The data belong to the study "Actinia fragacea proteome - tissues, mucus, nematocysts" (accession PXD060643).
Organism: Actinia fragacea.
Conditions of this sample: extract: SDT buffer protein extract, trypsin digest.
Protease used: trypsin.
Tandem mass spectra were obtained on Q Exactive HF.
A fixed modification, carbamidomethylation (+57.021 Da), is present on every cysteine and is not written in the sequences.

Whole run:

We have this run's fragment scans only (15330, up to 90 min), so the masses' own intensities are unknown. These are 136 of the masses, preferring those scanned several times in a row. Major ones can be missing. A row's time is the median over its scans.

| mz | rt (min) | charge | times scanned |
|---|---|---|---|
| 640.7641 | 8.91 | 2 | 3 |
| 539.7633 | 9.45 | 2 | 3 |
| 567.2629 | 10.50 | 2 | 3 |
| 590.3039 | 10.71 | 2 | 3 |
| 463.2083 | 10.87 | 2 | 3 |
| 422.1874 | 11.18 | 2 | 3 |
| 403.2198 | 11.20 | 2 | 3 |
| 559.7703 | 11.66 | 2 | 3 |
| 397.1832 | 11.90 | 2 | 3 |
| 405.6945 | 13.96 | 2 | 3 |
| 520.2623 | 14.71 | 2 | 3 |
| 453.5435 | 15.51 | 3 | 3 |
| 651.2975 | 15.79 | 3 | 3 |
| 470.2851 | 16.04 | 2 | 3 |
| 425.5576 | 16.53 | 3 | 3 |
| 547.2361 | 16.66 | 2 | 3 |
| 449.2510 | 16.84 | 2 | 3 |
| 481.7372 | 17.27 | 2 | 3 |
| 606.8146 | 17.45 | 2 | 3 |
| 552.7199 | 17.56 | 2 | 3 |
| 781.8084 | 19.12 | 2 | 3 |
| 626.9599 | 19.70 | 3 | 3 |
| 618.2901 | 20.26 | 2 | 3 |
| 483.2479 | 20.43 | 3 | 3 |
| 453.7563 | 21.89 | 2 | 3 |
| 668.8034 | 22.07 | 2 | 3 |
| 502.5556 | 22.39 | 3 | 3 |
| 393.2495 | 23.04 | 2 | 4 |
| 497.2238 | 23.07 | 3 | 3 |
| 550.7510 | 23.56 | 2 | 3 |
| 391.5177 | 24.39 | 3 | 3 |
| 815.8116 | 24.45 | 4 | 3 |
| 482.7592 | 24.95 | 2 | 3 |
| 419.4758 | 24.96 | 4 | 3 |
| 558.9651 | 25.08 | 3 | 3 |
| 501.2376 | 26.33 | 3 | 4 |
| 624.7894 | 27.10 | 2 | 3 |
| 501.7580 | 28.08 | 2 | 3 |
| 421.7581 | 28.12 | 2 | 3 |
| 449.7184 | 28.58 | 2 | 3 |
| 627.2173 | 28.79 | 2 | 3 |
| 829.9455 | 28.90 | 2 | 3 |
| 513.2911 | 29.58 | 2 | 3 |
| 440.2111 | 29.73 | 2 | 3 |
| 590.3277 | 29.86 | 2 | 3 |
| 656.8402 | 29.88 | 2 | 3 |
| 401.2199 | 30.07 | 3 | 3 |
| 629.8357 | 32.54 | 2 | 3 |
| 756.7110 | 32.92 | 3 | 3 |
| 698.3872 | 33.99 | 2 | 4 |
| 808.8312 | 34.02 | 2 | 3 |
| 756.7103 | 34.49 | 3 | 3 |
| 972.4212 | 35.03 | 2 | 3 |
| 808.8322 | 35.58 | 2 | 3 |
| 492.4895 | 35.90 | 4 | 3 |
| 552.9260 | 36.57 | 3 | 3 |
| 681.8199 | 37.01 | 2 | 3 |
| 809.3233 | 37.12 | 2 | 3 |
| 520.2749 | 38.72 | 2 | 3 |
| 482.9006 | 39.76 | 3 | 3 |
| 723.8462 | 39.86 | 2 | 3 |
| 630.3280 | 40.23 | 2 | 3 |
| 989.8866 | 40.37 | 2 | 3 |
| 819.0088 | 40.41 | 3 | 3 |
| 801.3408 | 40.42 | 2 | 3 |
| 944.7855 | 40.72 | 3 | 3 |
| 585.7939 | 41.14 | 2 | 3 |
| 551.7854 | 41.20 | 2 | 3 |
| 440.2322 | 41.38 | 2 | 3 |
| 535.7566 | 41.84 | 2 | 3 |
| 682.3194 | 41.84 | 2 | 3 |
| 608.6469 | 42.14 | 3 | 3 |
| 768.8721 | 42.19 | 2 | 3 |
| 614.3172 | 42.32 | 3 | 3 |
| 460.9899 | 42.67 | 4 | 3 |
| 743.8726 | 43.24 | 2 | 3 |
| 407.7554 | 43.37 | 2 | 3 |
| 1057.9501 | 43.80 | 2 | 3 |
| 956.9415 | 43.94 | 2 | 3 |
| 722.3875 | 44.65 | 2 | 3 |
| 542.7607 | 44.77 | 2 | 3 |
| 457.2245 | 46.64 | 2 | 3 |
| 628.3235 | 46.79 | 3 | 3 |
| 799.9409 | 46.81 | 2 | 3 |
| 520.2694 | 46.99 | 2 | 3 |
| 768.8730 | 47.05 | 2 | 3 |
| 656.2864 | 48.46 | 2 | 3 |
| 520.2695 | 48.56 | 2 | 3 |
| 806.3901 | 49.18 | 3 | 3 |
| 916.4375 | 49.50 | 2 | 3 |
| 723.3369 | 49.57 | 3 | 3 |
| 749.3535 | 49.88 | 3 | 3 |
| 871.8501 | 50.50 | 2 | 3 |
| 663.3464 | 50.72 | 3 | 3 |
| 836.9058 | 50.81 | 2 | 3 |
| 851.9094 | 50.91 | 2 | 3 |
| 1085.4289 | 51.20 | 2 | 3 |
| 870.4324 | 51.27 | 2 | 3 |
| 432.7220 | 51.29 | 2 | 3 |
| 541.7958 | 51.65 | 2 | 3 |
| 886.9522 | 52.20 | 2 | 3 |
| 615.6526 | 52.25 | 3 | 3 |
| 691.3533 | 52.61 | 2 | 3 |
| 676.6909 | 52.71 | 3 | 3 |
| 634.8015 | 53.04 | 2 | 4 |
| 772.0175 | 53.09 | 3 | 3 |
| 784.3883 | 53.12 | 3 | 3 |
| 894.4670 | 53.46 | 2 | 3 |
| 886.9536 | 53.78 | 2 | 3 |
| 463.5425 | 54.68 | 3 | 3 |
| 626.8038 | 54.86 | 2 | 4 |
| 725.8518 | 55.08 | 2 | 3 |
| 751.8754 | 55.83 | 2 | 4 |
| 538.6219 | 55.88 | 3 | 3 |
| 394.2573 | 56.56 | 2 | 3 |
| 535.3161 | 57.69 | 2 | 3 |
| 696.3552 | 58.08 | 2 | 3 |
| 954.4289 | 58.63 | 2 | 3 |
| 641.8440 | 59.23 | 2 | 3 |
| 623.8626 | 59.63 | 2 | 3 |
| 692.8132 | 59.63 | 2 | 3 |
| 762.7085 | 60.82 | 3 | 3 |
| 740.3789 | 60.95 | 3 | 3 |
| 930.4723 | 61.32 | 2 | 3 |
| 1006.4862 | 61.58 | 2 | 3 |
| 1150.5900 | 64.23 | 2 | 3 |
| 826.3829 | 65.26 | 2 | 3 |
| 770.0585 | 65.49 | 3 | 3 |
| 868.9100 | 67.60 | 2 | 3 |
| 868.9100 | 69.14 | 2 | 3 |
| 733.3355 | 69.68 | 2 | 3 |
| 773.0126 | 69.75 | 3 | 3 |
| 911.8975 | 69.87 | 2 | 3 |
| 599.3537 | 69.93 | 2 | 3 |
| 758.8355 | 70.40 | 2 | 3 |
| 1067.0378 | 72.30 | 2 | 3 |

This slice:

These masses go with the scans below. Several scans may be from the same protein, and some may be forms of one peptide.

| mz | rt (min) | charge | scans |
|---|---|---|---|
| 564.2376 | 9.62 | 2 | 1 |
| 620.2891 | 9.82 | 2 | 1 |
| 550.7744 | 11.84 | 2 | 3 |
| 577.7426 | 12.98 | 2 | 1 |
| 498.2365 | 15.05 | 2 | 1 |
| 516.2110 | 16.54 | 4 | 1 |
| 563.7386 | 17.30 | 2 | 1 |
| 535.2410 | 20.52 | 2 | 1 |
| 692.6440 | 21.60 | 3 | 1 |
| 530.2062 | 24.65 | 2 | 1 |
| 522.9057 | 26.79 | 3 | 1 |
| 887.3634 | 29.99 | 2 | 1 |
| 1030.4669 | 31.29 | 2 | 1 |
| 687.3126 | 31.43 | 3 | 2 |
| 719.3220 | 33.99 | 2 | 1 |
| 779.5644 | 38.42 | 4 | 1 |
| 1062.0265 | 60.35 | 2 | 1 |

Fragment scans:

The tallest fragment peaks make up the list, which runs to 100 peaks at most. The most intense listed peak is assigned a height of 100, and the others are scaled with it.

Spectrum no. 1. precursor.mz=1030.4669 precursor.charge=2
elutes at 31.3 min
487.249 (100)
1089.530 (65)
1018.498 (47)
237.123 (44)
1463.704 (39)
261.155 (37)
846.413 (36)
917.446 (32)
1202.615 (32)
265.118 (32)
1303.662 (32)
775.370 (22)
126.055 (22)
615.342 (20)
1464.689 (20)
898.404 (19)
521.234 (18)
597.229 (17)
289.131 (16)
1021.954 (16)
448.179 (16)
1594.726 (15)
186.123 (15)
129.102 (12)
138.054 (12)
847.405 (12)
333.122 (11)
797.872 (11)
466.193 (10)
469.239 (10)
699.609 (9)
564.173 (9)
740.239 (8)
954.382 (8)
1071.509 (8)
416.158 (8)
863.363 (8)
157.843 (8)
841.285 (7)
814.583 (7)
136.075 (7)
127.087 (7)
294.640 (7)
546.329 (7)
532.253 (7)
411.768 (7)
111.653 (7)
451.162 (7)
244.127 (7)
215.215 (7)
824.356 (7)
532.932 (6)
Peptide call: TYGNMCTLTTAACKPENK 90%
From: Neurogenic locus notch homolog protein 1-like isoform X1 (LOC116305499, A0A6P8IW82, Actinia tenebrosa)
Fragment assignments: y4 (487.25); y9 (1018.50); a2 (237.12); y2 (261.16); y7 (846.41); y8 (917.45); b2 (265.12); y6 (775.37); y5 (615.34); y16^2+ (898.40); int CK (289.13); prec-17^2+ (1021.95); y1-18 (129.10); y4-18 (469.24); Imm-Y (136.08); y2-17 (244.13)

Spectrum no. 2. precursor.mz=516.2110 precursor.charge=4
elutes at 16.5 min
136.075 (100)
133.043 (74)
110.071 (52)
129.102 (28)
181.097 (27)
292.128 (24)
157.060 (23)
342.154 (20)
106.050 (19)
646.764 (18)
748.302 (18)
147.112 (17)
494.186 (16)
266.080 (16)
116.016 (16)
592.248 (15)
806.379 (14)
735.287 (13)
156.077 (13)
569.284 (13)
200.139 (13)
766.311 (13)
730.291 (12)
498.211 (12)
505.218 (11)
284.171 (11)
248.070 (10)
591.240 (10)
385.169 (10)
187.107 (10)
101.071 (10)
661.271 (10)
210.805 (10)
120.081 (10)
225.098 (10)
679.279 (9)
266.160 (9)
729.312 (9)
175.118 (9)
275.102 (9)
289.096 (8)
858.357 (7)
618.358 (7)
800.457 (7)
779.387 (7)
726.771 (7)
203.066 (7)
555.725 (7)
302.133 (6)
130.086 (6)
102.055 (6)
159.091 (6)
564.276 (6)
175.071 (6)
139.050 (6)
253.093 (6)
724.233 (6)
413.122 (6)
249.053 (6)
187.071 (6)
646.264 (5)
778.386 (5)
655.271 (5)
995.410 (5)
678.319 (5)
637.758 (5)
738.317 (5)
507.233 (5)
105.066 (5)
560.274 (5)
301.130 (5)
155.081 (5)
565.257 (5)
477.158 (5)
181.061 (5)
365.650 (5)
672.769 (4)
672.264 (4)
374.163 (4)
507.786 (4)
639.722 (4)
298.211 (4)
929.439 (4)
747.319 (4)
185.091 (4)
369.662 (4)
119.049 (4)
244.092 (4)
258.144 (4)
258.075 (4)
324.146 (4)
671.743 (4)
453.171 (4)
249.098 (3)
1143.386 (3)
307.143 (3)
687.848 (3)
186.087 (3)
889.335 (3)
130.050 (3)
Peptide call: YQSDVCQADHECPGMHK 99%
From: Neurogenic locus notch homolog protein 1-like isoform X1 (LOC116305499, A0A6P8IW82, Actinia tenebrosa)
Fragment assignments: Imm-Y (136.08); Imm-C(cam) (133.04); Imm-H (110.07); y1-18 (129.10); b2 (292.13); y11-17^2+ (646.76); y1 (147.11); b4 (494.19); y12^2+ (735.29); y5 (569.28); y8^2+ (498.21); y2 (284.17); y10^2+ (591.24); Imm-Q (101.07); y2-18 (266.16); y6 (729.31); b2-17 (275.10); y7 (858.36); y12-17^2+ (726.77); y9^2+ (555.73); int SDV (302.13); y1-17 (130.09); Imm-E (102.06); y11-18^2+ (646.26); y11^2+ (655.27); y8 (995.41); b4-17 (477.16); int ADHE (453.17)

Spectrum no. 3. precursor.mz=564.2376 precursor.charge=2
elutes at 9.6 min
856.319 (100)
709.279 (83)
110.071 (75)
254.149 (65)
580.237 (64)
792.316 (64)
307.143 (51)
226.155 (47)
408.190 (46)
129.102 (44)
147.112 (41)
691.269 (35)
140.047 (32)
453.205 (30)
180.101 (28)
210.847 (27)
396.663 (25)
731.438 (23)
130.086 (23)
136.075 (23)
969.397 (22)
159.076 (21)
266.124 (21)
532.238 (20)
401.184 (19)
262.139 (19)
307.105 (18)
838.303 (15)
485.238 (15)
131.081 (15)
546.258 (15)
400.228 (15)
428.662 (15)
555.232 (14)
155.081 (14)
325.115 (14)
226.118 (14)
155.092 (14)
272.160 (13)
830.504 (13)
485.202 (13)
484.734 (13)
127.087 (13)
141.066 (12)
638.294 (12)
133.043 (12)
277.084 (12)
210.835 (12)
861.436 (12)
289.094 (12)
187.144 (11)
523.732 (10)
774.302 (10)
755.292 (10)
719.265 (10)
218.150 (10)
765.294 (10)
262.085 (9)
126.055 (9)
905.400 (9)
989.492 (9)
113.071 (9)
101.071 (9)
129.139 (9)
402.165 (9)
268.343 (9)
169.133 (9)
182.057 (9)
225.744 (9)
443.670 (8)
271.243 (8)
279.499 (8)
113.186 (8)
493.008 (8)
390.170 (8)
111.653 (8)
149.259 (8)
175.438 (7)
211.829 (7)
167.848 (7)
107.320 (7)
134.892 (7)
Peptide call: GTIM[Oxidation]EGDTCK 99%
From: Neurogenic locus notch homolog protein 1-like isoform X1 (LOC116305499, A0A6P8IW82, Actinia tenebrosa)
Fragment assignments: y7 (856.32); y6 (709.28); b3-18 (254.15); y5 (580.24); y7-64 (792.32); y2 (307.14); y3 (408.19); y1-18 (129.10); y1 (147.11); y6-18 (691.27); y8-64^2+ (453.21); y7-64^2+ (396.66); y1-17 (130.09); y8 (969.40); b2 (159.08); prec-64^2+ (532.24); b4-18 (401.18); y7-18 (838.30); a2 (131.08); y7^2+ (428.66); prec-18^2+ (555.23); b3 (272.16); y8^2+ (485.20); b2-18 (141.07); Imm-C(cam) (133.04); int M[Oxidation]E (277.08); int TC (262.09); y8-64 (905.40); int IM[Oxidation]E (390.17)

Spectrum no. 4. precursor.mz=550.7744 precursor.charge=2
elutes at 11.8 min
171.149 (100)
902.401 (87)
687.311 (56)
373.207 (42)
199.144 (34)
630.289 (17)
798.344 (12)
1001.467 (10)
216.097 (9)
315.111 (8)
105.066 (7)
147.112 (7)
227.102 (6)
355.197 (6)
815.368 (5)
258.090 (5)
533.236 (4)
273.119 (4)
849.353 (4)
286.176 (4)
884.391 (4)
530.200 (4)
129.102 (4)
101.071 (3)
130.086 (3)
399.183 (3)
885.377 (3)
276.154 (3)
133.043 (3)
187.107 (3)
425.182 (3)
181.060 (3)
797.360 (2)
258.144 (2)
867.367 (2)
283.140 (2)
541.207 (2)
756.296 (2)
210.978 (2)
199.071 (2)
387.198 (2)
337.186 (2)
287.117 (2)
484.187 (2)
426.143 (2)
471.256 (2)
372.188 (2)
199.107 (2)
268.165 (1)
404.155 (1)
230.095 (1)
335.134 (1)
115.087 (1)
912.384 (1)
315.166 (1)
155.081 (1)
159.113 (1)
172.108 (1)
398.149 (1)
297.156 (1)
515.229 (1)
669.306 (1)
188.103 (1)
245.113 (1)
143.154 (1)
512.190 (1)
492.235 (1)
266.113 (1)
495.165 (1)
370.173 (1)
Peptide call: VVSQGPCPEK 99%
From: Neurogenic locus notch homolog protein 1-like isoform X1 (LOC116305499, A0A6P8IW82, Actinia tenebrosa)
Fragment assignments: a2 (171.15); y8 (902.40); y6 (687.31); y3 (373.21); b2 (199.14); y5 (630.29); y7-17 (798.34); y9 (1001.47); int SQ (216.10); int GPC (315.11); y1 (147.11); int PE (227.10); y3-18 (355.20); y7 (815.37); int PC (258.09); y4 (533.24); int SQG (273.12); b3 (286.18); y8-18 (884.39); y1-18 (129.10); Imm-Q (101.07); y1-17 (130.09); y7-18^2+ (399.18); y8-17 (885.38); y2 (276.15); Imm-C(cam) (133.04); int VS (187.11); y7-18 (797.36); y2-18 (258.14); int QGP (283.14); int PCPE (484.19); b5 (471.26); int VSQG (372.19); int PE-28 (199.11); b3-18 (268.17); int PC-28 (230.10); int VSQ (315.17); int GP (155.08); int VS-28 (159.11); int VSQ-18 (297.16); y4-18 (515.23); y6-18 (669.31); int SQ-28 (188.10); y9-18^2+ (492.24); int SQGP (370.17)

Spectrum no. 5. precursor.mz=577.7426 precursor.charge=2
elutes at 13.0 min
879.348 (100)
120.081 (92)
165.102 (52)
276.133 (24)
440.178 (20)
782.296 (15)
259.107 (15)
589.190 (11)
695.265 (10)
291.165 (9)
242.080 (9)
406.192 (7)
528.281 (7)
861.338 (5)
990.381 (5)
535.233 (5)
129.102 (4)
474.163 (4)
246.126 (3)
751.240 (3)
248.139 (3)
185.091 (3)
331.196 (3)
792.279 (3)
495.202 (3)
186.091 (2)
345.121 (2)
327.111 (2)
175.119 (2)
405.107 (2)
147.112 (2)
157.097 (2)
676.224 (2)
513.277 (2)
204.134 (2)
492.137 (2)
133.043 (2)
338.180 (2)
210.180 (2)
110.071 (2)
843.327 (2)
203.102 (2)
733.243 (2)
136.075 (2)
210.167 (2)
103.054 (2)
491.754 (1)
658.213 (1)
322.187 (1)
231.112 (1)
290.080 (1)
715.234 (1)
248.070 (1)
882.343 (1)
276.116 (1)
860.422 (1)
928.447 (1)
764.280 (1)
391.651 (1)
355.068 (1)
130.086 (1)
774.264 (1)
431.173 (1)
Peptide call: FQPSCEDSGK 99%
From: Neurogenic locus notch homolog protein 1-like isoform X1 (LOC116305499, A0A6P8IW82, Actinia tenebrosa)
Fragment assignments: y8 (879.35); Imm-F (120.08); b2 (276.13); y8^2+ (440.18); y7 (782.30); b2-17 (259.11); int PSCED (589.19); y6 (695.27); y3 (291.17); y4 (406.19); y8-18 (861.34); y5 (535.23); y1-18 (129.10); int PSCE (474.16); a2 (248.14); int PS (185.09); y9-18^2+ (495.20); int PSC (345.12); int PSC-18 (327.11); int CED (405.11); y1 (147.11); int PS-28 (157.10); int PSCEDS (676.22); y2 (204.13); int SCED (492.14); Imm-C(cam) (133.04); int CE (290.08); int SC (248.07); y7-18 (764.28); y7^2+ (391.65); y1-17 (130.09); y8-18^2+ (431.17)

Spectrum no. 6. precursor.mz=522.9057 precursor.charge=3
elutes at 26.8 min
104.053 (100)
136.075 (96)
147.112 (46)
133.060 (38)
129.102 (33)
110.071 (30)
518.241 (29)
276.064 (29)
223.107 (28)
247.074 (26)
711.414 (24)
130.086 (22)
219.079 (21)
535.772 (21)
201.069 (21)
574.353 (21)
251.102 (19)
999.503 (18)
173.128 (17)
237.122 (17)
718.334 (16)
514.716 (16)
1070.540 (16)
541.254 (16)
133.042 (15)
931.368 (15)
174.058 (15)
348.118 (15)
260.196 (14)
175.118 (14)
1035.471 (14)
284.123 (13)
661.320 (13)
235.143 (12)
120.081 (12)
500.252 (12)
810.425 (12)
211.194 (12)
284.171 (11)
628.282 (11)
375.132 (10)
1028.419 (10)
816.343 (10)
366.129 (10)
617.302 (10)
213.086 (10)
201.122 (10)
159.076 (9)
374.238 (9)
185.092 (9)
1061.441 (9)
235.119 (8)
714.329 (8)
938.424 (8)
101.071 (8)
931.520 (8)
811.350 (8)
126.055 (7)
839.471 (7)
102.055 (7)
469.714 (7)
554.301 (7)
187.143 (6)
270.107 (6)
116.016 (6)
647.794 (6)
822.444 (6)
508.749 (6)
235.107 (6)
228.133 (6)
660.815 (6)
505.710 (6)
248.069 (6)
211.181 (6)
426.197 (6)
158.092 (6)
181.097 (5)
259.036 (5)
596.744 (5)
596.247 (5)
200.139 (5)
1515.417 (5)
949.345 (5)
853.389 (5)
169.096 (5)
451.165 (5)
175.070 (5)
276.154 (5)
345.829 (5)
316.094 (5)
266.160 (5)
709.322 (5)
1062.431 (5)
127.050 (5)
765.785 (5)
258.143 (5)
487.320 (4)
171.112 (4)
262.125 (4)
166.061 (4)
Peptide call: MDSYACQHSLNIK 99%
From: Neurogenic locus notch homolog protein 1-like isoform X1 (LOC116305499, A0A6P8IW82, Actinia tenebrosa)
Fragment assignments: Imm-M (104.05); Imm-Y (136.08); y1 (147.11); y1-18 (129.10); Imm-H (110.07); int SY-28 (223.11); b2 (247.07); y6 (711.41); y1-17 (130.09); a2 (219.08); y9^2+ (535.77); y5 (574.35); int SY (251.10); y8 (999.50); int SL-28 (173.13); y12^2+ (718.33); y9 (1070.54); Imm-C(cam) (133.04); int DSY-18 (348.12); y2 (260.20); y8^2+ (500.25); int DSY (366.13); y10^2+ (617.30); int SL (201.12); y3 (374.24); Imm-Q (101.07); y7 (839.47); y7-17 (822.44); int YA (235.11); int LN (228.13); y11^2+ (660.82); int LN-28 (200.14); b3-18 (316.09); y12-18^2+ (709.32); y4 (487.32)

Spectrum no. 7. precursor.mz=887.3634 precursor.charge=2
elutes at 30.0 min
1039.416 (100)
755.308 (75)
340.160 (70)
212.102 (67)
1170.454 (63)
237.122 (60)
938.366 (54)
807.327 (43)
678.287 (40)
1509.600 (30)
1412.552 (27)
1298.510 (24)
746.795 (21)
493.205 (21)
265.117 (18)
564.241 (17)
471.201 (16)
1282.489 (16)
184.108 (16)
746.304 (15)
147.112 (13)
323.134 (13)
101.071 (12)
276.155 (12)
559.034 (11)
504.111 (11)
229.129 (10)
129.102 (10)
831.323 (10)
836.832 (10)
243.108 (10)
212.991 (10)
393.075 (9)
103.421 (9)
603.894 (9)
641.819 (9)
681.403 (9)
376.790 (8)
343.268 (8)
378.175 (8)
Peptide call: TYPNQMTMENAGCEK 99%
From: Neurogenic locus notch homolog protein 1-like isoform X1 (LOC116305499, A0A6P8IW82, Actinia tenebrosa)
Fragment assignments: y9 (1039.42); y13^2+ (755.31); int PNQ (340.16); int PN (212.10); y10 (1170.45); a2 (237.12); y8 (938.37); y7 (807.33); y6 (678.29); y13 (1509.60); y12 (1412.55); y11 (1298.51); y13-17^2+ (746.80); y4 (493.21); b2 (265.12); y5 (564.24); int PNQM (471.20); int PN-28 (184.11); y13-18^2+ (746.30); y1 (147.11); Imm-Q (101.07); y2 (276.16); y1-18 (129.10); y14^2+ (836.83); int NQ (243.11)

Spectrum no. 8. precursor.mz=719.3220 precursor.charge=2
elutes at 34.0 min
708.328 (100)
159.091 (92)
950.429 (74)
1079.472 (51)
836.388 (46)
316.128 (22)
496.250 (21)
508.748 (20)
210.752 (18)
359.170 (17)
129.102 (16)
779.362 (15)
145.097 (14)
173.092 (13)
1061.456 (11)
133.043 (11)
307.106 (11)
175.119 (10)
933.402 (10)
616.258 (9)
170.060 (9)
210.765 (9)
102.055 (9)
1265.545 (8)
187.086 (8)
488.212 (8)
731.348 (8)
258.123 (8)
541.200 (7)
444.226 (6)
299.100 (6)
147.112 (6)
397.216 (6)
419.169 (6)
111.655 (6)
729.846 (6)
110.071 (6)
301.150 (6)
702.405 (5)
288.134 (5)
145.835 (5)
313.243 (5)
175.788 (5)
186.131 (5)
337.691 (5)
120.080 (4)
Peptide call: TAWENGAPDYTGR 99%
From: glycogenin glucosyltransferase (LOC116291870, A0A6P8HJB6, Actinia tenebrosa)
Fragment assignments: y6 (708.33); Imm-W (159.09); y9 (950.43); y10 (1079.47); y8 (836.39); int WE (316.13); y4 (496.25); b3 (359.17); y7 (779.36); a2 (145.10); b2 (173.09); y10-18 (1061.46); y1 (175.12); y9-17 (933.40); Imm-E (102.06); y11 (1265.55); b4 (488.21); int AW (258.12); int WE-28 (288.13)

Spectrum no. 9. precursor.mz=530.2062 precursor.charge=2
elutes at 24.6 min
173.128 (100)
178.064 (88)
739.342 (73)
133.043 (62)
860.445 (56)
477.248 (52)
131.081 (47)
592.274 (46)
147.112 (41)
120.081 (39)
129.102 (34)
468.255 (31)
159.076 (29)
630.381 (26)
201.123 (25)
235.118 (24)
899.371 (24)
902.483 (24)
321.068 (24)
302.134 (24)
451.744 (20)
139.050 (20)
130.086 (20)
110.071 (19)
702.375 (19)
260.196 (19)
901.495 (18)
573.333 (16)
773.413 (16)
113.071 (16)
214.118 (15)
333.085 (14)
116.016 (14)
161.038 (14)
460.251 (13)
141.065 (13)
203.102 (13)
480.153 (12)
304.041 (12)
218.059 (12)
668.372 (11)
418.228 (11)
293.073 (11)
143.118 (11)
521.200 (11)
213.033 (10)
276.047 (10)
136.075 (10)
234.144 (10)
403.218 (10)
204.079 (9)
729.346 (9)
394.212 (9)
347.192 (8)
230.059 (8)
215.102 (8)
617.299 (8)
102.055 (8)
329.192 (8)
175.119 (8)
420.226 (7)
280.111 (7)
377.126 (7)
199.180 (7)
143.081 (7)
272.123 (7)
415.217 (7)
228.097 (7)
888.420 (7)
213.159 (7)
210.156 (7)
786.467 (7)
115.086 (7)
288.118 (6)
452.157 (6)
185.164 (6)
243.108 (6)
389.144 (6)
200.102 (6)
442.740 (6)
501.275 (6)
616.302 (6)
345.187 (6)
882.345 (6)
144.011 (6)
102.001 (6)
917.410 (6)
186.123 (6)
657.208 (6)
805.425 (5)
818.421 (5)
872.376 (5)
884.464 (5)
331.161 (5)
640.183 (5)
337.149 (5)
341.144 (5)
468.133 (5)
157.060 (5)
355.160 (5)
Peptide call: CCFDGCIK 99%
From: Neurogenic locus notch homolog protein 1-like isoform X1 (LOC116305499, A0A6P8IW82, Actinia tenebrosa)
Fragment assignments: y6 (739.34); a1 (133.04); y4 (477.25); y5 (592.27); y1 (147.11); Imm-F (120.08); y1-18 (129.10); y7 (899.37); b2 (321.07); y1-17 (130.09); y2 (260.20); int DGC (333.09); int CFDG (480.15); a2 (293.07); prec-18^2+ (521.20); y3 (420.23); y7-17 (882.35); b5 (640.18); b3 (468.13)

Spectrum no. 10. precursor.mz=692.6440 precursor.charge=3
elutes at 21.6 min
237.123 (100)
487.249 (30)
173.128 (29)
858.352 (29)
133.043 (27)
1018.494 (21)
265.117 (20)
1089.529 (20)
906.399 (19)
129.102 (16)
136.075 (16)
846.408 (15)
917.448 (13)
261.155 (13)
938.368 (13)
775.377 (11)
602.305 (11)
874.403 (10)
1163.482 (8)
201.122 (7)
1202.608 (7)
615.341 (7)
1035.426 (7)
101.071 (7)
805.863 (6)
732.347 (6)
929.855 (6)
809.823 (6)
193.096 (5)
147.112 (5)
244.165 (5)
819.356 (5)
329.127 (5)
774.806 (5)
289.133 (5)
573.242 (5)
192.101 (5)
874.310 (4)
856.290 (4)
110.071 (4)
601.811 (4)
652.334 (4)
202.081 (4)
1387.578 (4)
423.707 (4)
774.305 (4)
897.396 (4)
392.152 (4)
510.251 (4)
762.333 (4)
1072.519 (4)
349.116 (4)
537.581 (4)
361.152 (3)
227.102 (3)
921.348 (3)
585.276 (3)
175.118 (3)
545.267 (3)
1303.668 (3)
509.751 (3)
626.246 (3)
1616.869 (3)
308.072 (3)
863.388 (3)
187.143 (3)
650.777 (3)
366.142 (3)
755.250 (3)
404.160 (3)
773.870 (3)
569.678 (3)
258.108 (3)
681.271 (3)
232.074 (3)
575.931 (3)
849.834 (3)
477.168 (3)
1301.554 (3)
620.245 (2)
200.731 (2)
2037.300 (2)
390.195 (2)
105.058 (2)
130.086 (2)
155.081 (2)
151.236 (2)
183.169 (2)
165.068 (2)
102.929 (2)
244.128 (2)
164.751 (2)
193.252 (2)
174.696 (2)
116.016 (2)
Against scan 1, the neutral mass is about 15.99 Da heavier. Shared peaks include scan 1's b2, y2, y4, y5, y6, y7, y8 and y9. Shifted by that mass, divided by the ion's charge: that scan's y16^2+ to 906.40.
Peptide call: TYGNM[Oxidation]CTLTTAACKPENK 99%
From: Neurogenic locus notch homolog protein 1-like isoform X1 (LOC116305499, A0A6P8IW82, Actinia tenebrosa)
Fragment assignments: a2 (237.12); y4 (487.25); Imm-C(cam) (133.04); y9 (1018.49); b2 (265.12); y16^2+ (906.40); y1-18 (129.10); Imm-Y (136.08); y7 (846.41); y8 (917.45); y2 (261.16); y6 (775.38); y16-64^2+ (874.40); y5 (615.34); y1 (147.11); int CK (289.13); y7^2+ (423.71); y16-18^2+ (897.40); y9^2+ iso1 (510.25); int PE (227.10); y9^2+ (509.75); int M[Oxidation]C (308.07); int TAAC (404.16); int AC (232.07); b12 (1301.55); y3 (390.20); y1-17 (130.09); y4^2+ (244.13)

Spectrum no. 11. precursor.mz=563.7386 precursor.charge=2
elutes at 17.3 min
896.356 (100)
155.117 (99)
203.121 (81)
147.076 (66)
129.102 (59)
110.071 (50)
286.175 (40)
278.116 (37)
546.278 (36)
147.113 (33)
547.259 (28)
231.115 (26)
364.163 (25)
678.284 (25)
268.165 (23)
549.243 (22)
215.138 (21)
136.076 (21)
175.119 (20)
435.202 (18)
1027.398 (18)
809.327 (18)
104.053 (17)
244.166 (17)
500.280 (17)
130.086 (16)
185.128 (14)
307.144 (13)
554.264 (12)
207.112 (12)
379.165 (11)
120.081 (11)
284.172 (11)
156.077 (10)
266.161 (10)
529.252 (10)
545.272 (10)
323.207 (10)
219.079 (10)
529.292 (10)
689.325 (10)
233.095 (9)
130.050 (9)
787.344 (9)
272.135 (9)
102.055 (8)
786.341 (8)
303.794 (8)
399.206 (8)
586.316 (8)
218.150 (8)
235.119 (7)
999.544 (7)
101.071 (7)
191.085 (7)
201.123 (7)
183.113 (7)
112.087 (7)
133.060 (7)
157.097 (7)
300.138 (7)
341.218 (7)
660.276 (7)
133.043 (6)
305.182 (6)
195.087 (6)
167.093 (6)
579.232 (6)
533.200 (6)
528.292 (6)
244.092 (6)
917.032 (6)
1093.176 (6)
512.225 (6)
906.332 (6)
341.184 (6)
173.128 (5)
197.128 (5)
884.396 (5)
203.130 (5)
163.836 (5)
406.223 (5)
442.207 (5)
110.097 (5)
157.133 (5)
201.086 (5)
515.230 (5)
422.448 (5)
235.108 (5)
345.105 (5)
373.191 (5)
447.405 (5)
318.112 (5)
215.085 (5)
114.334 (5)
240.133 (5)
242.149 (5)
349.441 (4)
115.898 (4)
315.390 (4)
Peptide call: VMSMENAGCK 99%
From: Neurogenic locus notch homolog protein 1-like isoform X1 (LOC116305499, A0A6P8IW82, Actinia tenebrosa)
Fragment assignments: y8 (896.36); a2 (203.12); y1-18 (129.10); y1 (147.11); b2 (231.12); y3 (364.16); y6 (678.28); y5 (549.24); y4 (435.20); y9 (1027.40); y7 (809.33); Imm-M (104.05); y1-17 (130.09); y2 (307.14); Imm-E (102.06); b3-18 (300.14); y6-18 (660.28); Imm-C(cam) (133.04)

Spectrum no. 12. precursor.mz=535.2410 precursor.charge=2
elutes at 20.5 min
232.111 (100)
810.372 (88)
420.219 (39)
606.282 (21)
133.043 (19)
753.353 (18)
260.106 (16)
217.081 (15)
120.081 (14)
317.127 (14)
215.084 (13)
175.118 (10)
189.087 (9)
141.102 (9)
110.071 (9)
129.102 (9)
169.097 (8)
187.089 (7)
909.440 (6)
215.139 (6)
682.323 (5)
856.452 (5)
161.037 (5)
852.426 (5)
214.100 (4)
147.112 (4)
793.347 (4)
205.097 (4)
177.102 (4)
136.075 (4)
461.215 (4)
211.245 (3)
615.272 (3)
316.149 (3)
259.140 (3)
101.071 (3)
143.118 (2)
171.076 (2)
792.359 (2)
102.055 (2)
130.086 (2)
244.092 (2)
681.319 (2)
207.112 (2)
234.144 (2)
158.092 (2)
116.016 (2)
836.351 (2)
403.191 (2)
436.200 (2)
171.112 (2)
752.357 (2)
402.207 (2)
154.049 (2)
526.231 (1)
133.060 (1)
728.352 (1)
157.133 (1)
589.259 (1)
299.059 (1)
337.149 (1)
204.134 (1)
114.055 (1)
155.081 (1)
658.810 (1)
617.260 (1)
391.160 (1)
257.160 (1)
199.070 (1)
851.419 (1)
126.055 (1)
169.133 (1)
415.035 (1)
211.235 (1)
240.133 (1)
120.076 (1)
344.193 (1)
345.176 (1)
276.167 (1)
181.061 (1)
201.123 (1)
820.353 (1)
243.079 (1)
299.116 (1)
Peptide call: CVGFADGSTR 99%
From: Neurogenic locus notch homolog protein 1-like isoform X1 (LOC116305499, A0A6P8IW82, Actinia tenebrosa)
Fragment assignments: a2 (232.11); y8 (810.37); y4 (420.22); y6 (606.28); a1 (133.04); y7 (753.35); b2 (260.11); Imm-F (120.08); b3 (317.13); y1 (175.12); int ST (189.09); y9 (909.44); y8-17 (793.35); int GF (205.10); int GF-28 (177.10); y2-17 (259.14); int ST-18 (171.08); y8-18 (792.36); int ADG (244.09); y1-17 (158.09); y4-17 (403.19); y4-18 (402.21); prec-18^2+ (526.23); y6-17 (589.26); int GFAD (391.16); y2 (276.17); b3-18 (299.12)

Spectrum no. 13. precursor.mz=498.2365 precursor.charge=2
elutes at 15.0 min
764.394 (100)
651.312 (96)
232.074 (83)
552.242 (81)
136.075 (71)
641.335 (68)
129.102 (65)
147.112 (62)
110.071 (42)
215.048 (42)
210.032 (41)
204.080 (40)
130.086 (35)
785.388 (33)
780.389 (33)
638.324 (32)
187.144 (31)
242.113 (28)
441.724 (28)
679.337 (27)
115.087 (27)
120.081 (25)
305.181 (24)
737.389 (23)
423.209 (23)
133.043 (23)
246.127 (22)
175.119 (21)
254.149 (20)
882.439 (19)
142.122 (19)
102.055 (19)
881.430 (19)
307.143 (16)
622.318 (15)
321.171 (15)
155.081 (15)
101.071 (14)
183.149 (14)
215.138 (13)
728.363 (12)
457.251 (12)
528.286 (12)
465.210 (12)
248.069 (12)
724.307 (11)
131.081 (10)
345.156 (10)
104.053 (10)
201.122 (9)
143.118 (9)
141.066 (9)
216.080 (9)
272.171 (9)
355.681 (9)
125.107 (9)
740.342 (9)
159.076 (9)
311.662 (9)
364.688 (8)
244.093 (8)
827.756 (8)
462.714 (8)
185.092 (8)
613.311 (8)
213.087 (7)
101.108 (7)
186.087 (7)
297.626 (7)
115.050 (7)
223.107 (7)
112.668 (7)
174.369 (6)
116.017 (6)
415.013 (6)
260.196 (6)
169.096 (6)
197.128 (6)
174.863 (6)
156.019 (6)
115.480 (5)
Peptide call: ACLVSCSAK 99%
From: Neurogenic locus notch homolog protein 1-like isoform X1 (LOC116305499, A0A6P8IW82, Actinia tenebrosa)
Fragment assignments: y7 (764.39); y6 (651.31); b2 (232.07); y5 (552.24); y1-18 (129.10); y1 (147.11); a2 (204.08); y1-17 (130.09); y3 (305.18); Imm-C(cam) (133.04); y4 (465.21); b3 (345.16); y2-17 (201.12); y8^2+ (462.71); Imm-K (101.11)

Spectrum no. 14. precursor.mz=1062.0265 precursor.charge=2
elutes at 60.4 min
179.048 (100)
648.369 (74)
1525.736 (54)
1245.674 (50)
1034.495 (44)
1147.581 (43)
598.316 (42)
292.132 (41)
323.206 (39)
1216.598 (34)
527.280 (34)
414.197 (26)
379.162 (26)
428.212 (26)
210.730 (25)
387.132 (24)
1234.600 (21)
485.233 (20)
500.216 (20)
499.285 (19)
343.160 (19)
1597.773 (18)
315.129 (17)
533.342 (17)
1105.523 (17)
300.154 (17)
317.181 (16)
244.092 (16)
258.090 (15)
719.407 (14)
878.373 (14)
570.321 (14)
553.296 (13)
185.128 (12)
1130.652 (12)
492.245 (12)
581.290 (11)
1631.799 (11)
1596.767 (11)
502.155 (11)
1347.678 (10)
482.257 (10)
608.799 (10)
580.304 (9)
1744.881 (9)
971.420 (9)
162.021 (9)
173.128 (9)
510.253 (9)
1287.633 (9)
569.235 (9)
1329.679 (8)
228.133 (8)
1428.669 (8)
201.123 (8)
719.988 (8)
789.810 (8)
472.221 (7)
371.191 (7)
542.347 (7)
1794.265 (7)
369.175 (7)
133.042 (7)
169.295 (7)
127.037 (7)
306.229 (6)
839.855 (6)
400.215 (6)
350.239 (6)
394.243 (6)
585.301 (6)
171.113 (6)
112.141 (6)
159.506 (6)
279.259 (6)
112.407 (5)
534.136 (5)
Peptide call: LADQVAPPKPIDPCEISLC 99%
From: Neurogenic locus notch homolog protein 1-like isoform X1 (LOC116305499, A0A6P8IW82, Actinia tenebrosa)
Fragment assignments: y1 (179.05); int PPKPID (648.37); y13 (1525.74); b12 (1245.67); b6 (598.32); y2 (292.13); int PPK (323.21); b5 (527.28); int ADQV (414.20); y3 (379.16); b4 (428.21); int PCE (387.13); int PCEI (500.22); a5 (499.29); int DQV (343.16); y14 iso1 (1597.77); int ADQ (315.13); int PPKPI (533.34); b3 (300.15); y7 (878.37); a6 (570.32); b2 (185.13); b11 (1130.65); y4 (492.25); b6-17 (581.29); b15 (1631.80); y14 (1596.77); int DPCE (502.16); b6-18 (580.30); b16 (1744.88); b5-17 (510.25); y12 (1428.67); Imm-C(cam) (133.04); a4 (400.22); int APPK (394.24)

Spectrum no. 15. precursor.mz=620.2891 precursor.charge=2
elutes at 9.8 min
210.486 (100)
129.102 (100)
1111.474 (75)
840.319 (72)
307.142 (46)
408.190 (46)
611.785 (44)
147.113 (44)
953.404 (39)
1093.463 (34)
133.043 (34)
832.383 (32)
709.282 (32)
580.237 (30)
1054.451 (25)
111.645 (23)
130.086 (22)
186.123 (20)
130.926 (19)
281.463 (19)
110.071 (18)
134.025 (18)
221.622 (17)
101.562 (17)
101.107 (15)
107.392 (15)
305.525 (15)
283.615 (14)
Against scan 3, the neutral mass is about 112.10 Da heavier. The peaks in common include that scan's y1, y2, y3, y5 and y6.
Peptide call: KGTIMEGDTCK 99%
From: Neurogenic locus notch homolog protein 1-like isoform X1 (LOC116305499, A0A6P8IW82, Actinia tenebrosa)
Fragment assignments: y1-18 (129.10); y10 (1111.47); y7 (840.32); y2 (307.14); y3 (408.19); y1 (147.11); y8 (953.40); b10 (1093.46); Imm-C(cam) (133.04); b8 (832.38); y6 (709.28); y5 (580.24); y9 (1054.45); y1-17 (130.09); b2 (186.12); a1 (101.11)

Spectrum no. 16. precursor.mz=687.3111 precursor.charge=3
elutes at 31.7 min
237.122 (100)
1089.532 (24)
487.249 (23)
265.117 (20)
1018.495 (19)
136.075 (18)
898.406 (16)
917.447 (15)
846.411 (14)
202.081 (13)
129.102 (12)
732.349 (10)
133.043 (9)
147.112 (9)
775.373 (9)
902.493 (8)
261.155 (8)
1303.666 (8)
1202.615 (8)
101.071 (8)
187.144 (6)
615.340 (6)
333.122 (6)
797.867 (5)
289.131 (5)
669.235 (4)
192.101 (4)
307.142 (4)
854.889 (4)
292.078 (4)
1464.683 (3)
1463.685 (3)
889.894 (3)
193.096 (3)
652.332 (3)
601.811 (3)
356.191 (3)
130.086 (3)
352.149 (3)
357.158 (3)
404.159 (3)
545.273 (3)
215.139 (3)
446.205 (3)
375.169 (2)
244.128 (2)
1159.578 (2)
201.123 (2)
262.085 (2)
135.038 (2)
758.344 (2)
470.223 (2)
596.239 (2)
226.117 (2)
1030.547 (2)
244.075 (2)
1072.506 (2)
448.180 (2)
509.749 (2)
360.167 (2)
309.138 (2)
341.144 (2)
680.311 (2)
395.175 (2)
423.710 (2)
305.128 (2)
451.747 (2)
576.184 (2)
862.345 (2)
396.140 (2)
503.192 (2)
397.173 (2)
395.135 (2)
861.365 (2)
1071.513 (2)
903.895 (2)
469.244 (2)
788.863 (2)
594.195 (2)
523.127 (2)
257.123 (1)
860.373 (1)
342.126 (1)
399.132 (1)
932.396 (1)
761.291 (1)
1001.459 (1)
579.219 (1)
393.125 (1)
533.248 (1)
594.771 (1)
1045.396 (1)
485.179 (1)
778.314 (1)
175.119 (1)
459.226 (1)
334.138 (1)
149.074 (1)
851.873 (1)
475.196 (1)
The same neutral mass as scan 1, at another charge and at about the same time. Shared peaks include scan 1's y2, y4, y5, y6, y7, y8, y9 and y16^2+.
Peptide call: TYGNMCTLTTAACKPENK 99%
From: Neurogenic locus notch homolog protein 1-like isoform X1 (LOC116305499, A0A6P8IW82, Actinia tenebrosa)
Fragment assignments: a2 (237.12); y4 (487.25); b2 (265.12); y9 (1018.50); Imm-Y (136.08); y16^2+ (898.41); y8 (917.45); y7 (846.41); y1-18 (129.10); Imm-C(cam) (133.04); y1 (147.11); y6 (775.37); y2 (261.16); int TL-28 (187.14); y5 (615.34); int CK (289.13); int MC (292.08); y16-17^2+ (889.89); y1-17 (130.09); int CTL-18 (357.16); int TAAC (404.16); int TL (215.14); int CTL (375.17); y4^2+ (244.13); int CT (262.09); y6-17 (758.34); y4-17 (470.22); int CT-18 (244.08); y9^2+ (509.75); int ACK (360.17); int PEN (341.14); y7^2+ (423.71); y4-18 (469.24); y9-17 (1001.46); int MCT (393.13); y8^2+ (459.23)

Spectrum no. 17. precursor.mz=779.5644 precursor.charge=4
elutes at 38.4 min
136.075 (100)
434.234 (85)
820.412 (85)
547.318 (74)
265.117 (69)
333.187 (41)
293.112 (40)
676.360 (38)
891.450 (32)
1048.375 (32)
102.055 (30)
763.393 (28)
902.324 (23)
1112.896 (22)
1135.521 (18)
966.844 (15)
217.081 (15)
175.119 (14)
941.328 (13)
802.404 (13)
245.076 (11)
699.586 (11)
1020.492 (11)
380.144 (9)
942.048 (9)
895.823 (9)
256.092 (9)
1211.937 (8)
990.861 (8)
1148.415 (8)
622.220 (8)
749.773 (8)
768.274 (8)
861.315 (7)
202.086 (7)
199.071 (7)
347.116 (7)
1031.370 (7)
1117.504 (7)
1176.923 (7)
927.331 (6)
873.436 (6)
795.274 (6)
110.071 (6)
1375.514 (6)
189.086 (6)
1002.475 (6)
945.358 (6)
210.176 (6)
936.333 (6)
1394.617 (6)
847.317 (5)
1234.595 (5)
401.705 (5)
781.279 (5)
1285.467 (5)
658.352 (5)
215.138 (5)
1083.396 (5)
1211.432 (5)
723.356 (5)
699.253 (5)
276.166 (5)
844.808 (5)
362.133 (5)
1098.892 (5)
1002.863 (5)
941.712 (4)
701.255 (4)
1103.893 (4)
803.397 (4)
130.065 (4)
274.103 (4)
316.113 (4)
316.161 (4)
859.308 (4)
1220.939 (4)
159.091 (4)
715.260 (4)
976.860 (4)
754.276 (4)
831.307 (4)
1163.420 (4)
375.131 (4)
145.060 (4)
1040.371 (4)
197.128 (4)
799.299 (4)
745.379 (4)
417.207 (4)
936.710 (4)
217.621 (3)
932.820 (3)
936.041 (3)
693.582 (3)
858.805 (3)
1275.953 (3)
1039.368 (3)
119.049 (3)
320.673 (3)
Peptide call: YESMQCHGSTGHCWCVDEAGSELTGTR 99%
From: Neurogenic locus notch homolog protein 1-like isoform X1 (LOC116305499, A0A6P8IW82, Actinia tenebrosa)
Fragment assignments: Imm-Y (136.08); y4 (434.23); y8 (820.41); y5 (547.32); a2 (265.12); y3 (333.19); b2 (293.11); y6 (676.36); y9 (891.45); b17^2+ (1048.38); Imm-E (102.06); y7 (763.39); b18^2+ (1112.90); y11 (1135.52); int ES (217.08); y1 (175.12); b15^2+ (941.33); y8-18 (802.40); int DE (245.08); b17^3+ iso1 (699.59); y10 (1020.49); b3 (380.14); y25^3+ iso1 (942.05); int GSE-18 (256.09); b21-17^2+ (1211.94); b16^2+ (990.86); b19^2+ (1148.42); b5-17 (622.22); b13^2+ (768.27); b14^2+ (861.32); int ES-18 (199.07); int CW (347.12); y11-18 (1117.50); b20^2+ (1176.92); y9-18 (873.44); Imm-H (110.07); b12 (1375.51); int ST (189.09); y10-18 (1002.48); b7 (936.33); y13 (1394.62); y12 (1234.60); y8-18^2+ (401.71); y6-18 (658.35); int LT (215.14); b21-18^2+ (1211.43); b17^3+ (699.25); y2 (276.17); b3-18 (362.13); y25^3+ (941.71); b18-18^2+ (1103.89); int GSE (274.10); int DEA (316.11); y3-17 (316.16); Imm-W (159.09); b10-18 (1163.42); int CVD (375.13); int GS (145.06); int LT-18 (197.13); y7-18 (745.38); y4-17 (417.21); y4^2+ (217.62); b15-17^2+ (932.82); b22-18^2+ (1275.95); b17-18^2+ (1039.37)

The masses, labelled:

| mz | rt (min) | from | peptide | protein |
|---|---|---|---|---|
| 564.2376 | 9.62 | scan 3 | GTIM[Oxidation]EGDTCK | Neurogenic locus notch homolog protein 1-like isoform X1 (A0A6P8IW82) |
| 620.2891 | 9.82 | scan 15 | KGTIMEGDTCK | Neurogenic locus notch homolog protein 1-like isoform X1 (A0A6P8IW82) |
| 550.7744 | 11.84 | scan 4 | VVSQGPCPEK | Neurogenic locus notch homolog protein 1-like isoform X1 (A0A6P8IW82) |
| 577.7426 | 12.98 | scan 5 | FQPSCEDSGK | Neurogenic locus notch homolog protein 1-like isoform X1 (A0A6P8IW82) |
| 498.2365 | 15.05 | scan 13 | ACLVSCSAK | Neurogenic locus notch homolog protein 1-like isoform X1 (A0A6P8IW82) |
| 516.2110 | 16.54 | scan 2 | YQSDVCQADHECPGMHK | Neurogenic locus notch homolog protein 1-like isoform X1 (A0A6P8IW82) |
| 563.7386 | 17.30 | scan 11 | VMSMENAGCK | Neurogenic locus notch homolog protein 1-like isoform X1 (A0A6P8IW82) |
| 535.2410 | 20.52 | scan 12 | CVGFADGSTR | Neurogenic locus notch homolog protein 1-like isoform X1 (A0A6P8IW82) |
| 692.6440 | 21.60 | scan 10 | TYGNM[Oxidation]CTLTTAACKPENK | Neurogenic locus notch homolog protein 1-like isoform X1 (A0A6P8IW82) |
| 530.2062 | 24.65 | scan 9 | CCFDGCIK | Neurogenic locus notch homolog protein 1-like isoform X1 (A0A6P8IW82) |
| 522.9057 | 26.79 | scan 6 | MDSYACQHSLNIK | Neurogenic locus notch homolog protein 1-like isoform X1 (A0A6P8IW82) |
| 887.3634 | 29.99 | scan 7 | TYPNQMTMENAGCEK | Neurogenic locus notch homolog protein 1-like isoform X1 (A0A6P8IW82) |
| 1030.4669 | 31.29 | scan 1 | TYGNMCTLTTAACKPENK | Neurogenic locus notch homolog protein 1-like isoform X1 (A0A6P8IW82) |
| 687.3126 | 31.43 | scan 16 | TYGNMCTLTTAACKPENK | Neurogenic locus notch homolog protein 1-like isoform X1 (A0A6P8IW82) |
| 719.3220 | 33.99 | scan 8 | TAWENGAPDYTGR | glycogenin glucosyltransferase (A0A6P8HJB6) |
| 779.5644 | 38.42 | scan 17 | YESMQCHGSTGHCWCVDEAGSELTGTR | Neurogenic locus notch homolog protein 1-like isoform X1 (A0A6P8IW82) |
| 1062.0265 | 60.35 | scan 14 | LADQVAPPKPIDPCEISLC | Neurogenic locus notch homolog protein 1-like isoform X1 (A0A6P8IW82) |

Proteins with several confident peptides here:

- Scans 1, 2, 3, 4, 5, 6, 7, 9, 10, 11, 12, 13, 14, 15, 16 and 17: 14 peptides of Neurogenic locus notch homolog protein 1-like isoform X1 (LOC116305499, A0A6P8IW82, Actinia tenebrosa). These scans cover residues 419-427, 570-586, 1164-1200, 1339-1351, 1407-1421, 1499-1508, 1513-1542, 1677-1686, 1740-1749, 1906-1923 and 2290-2297 of its 2347 residues.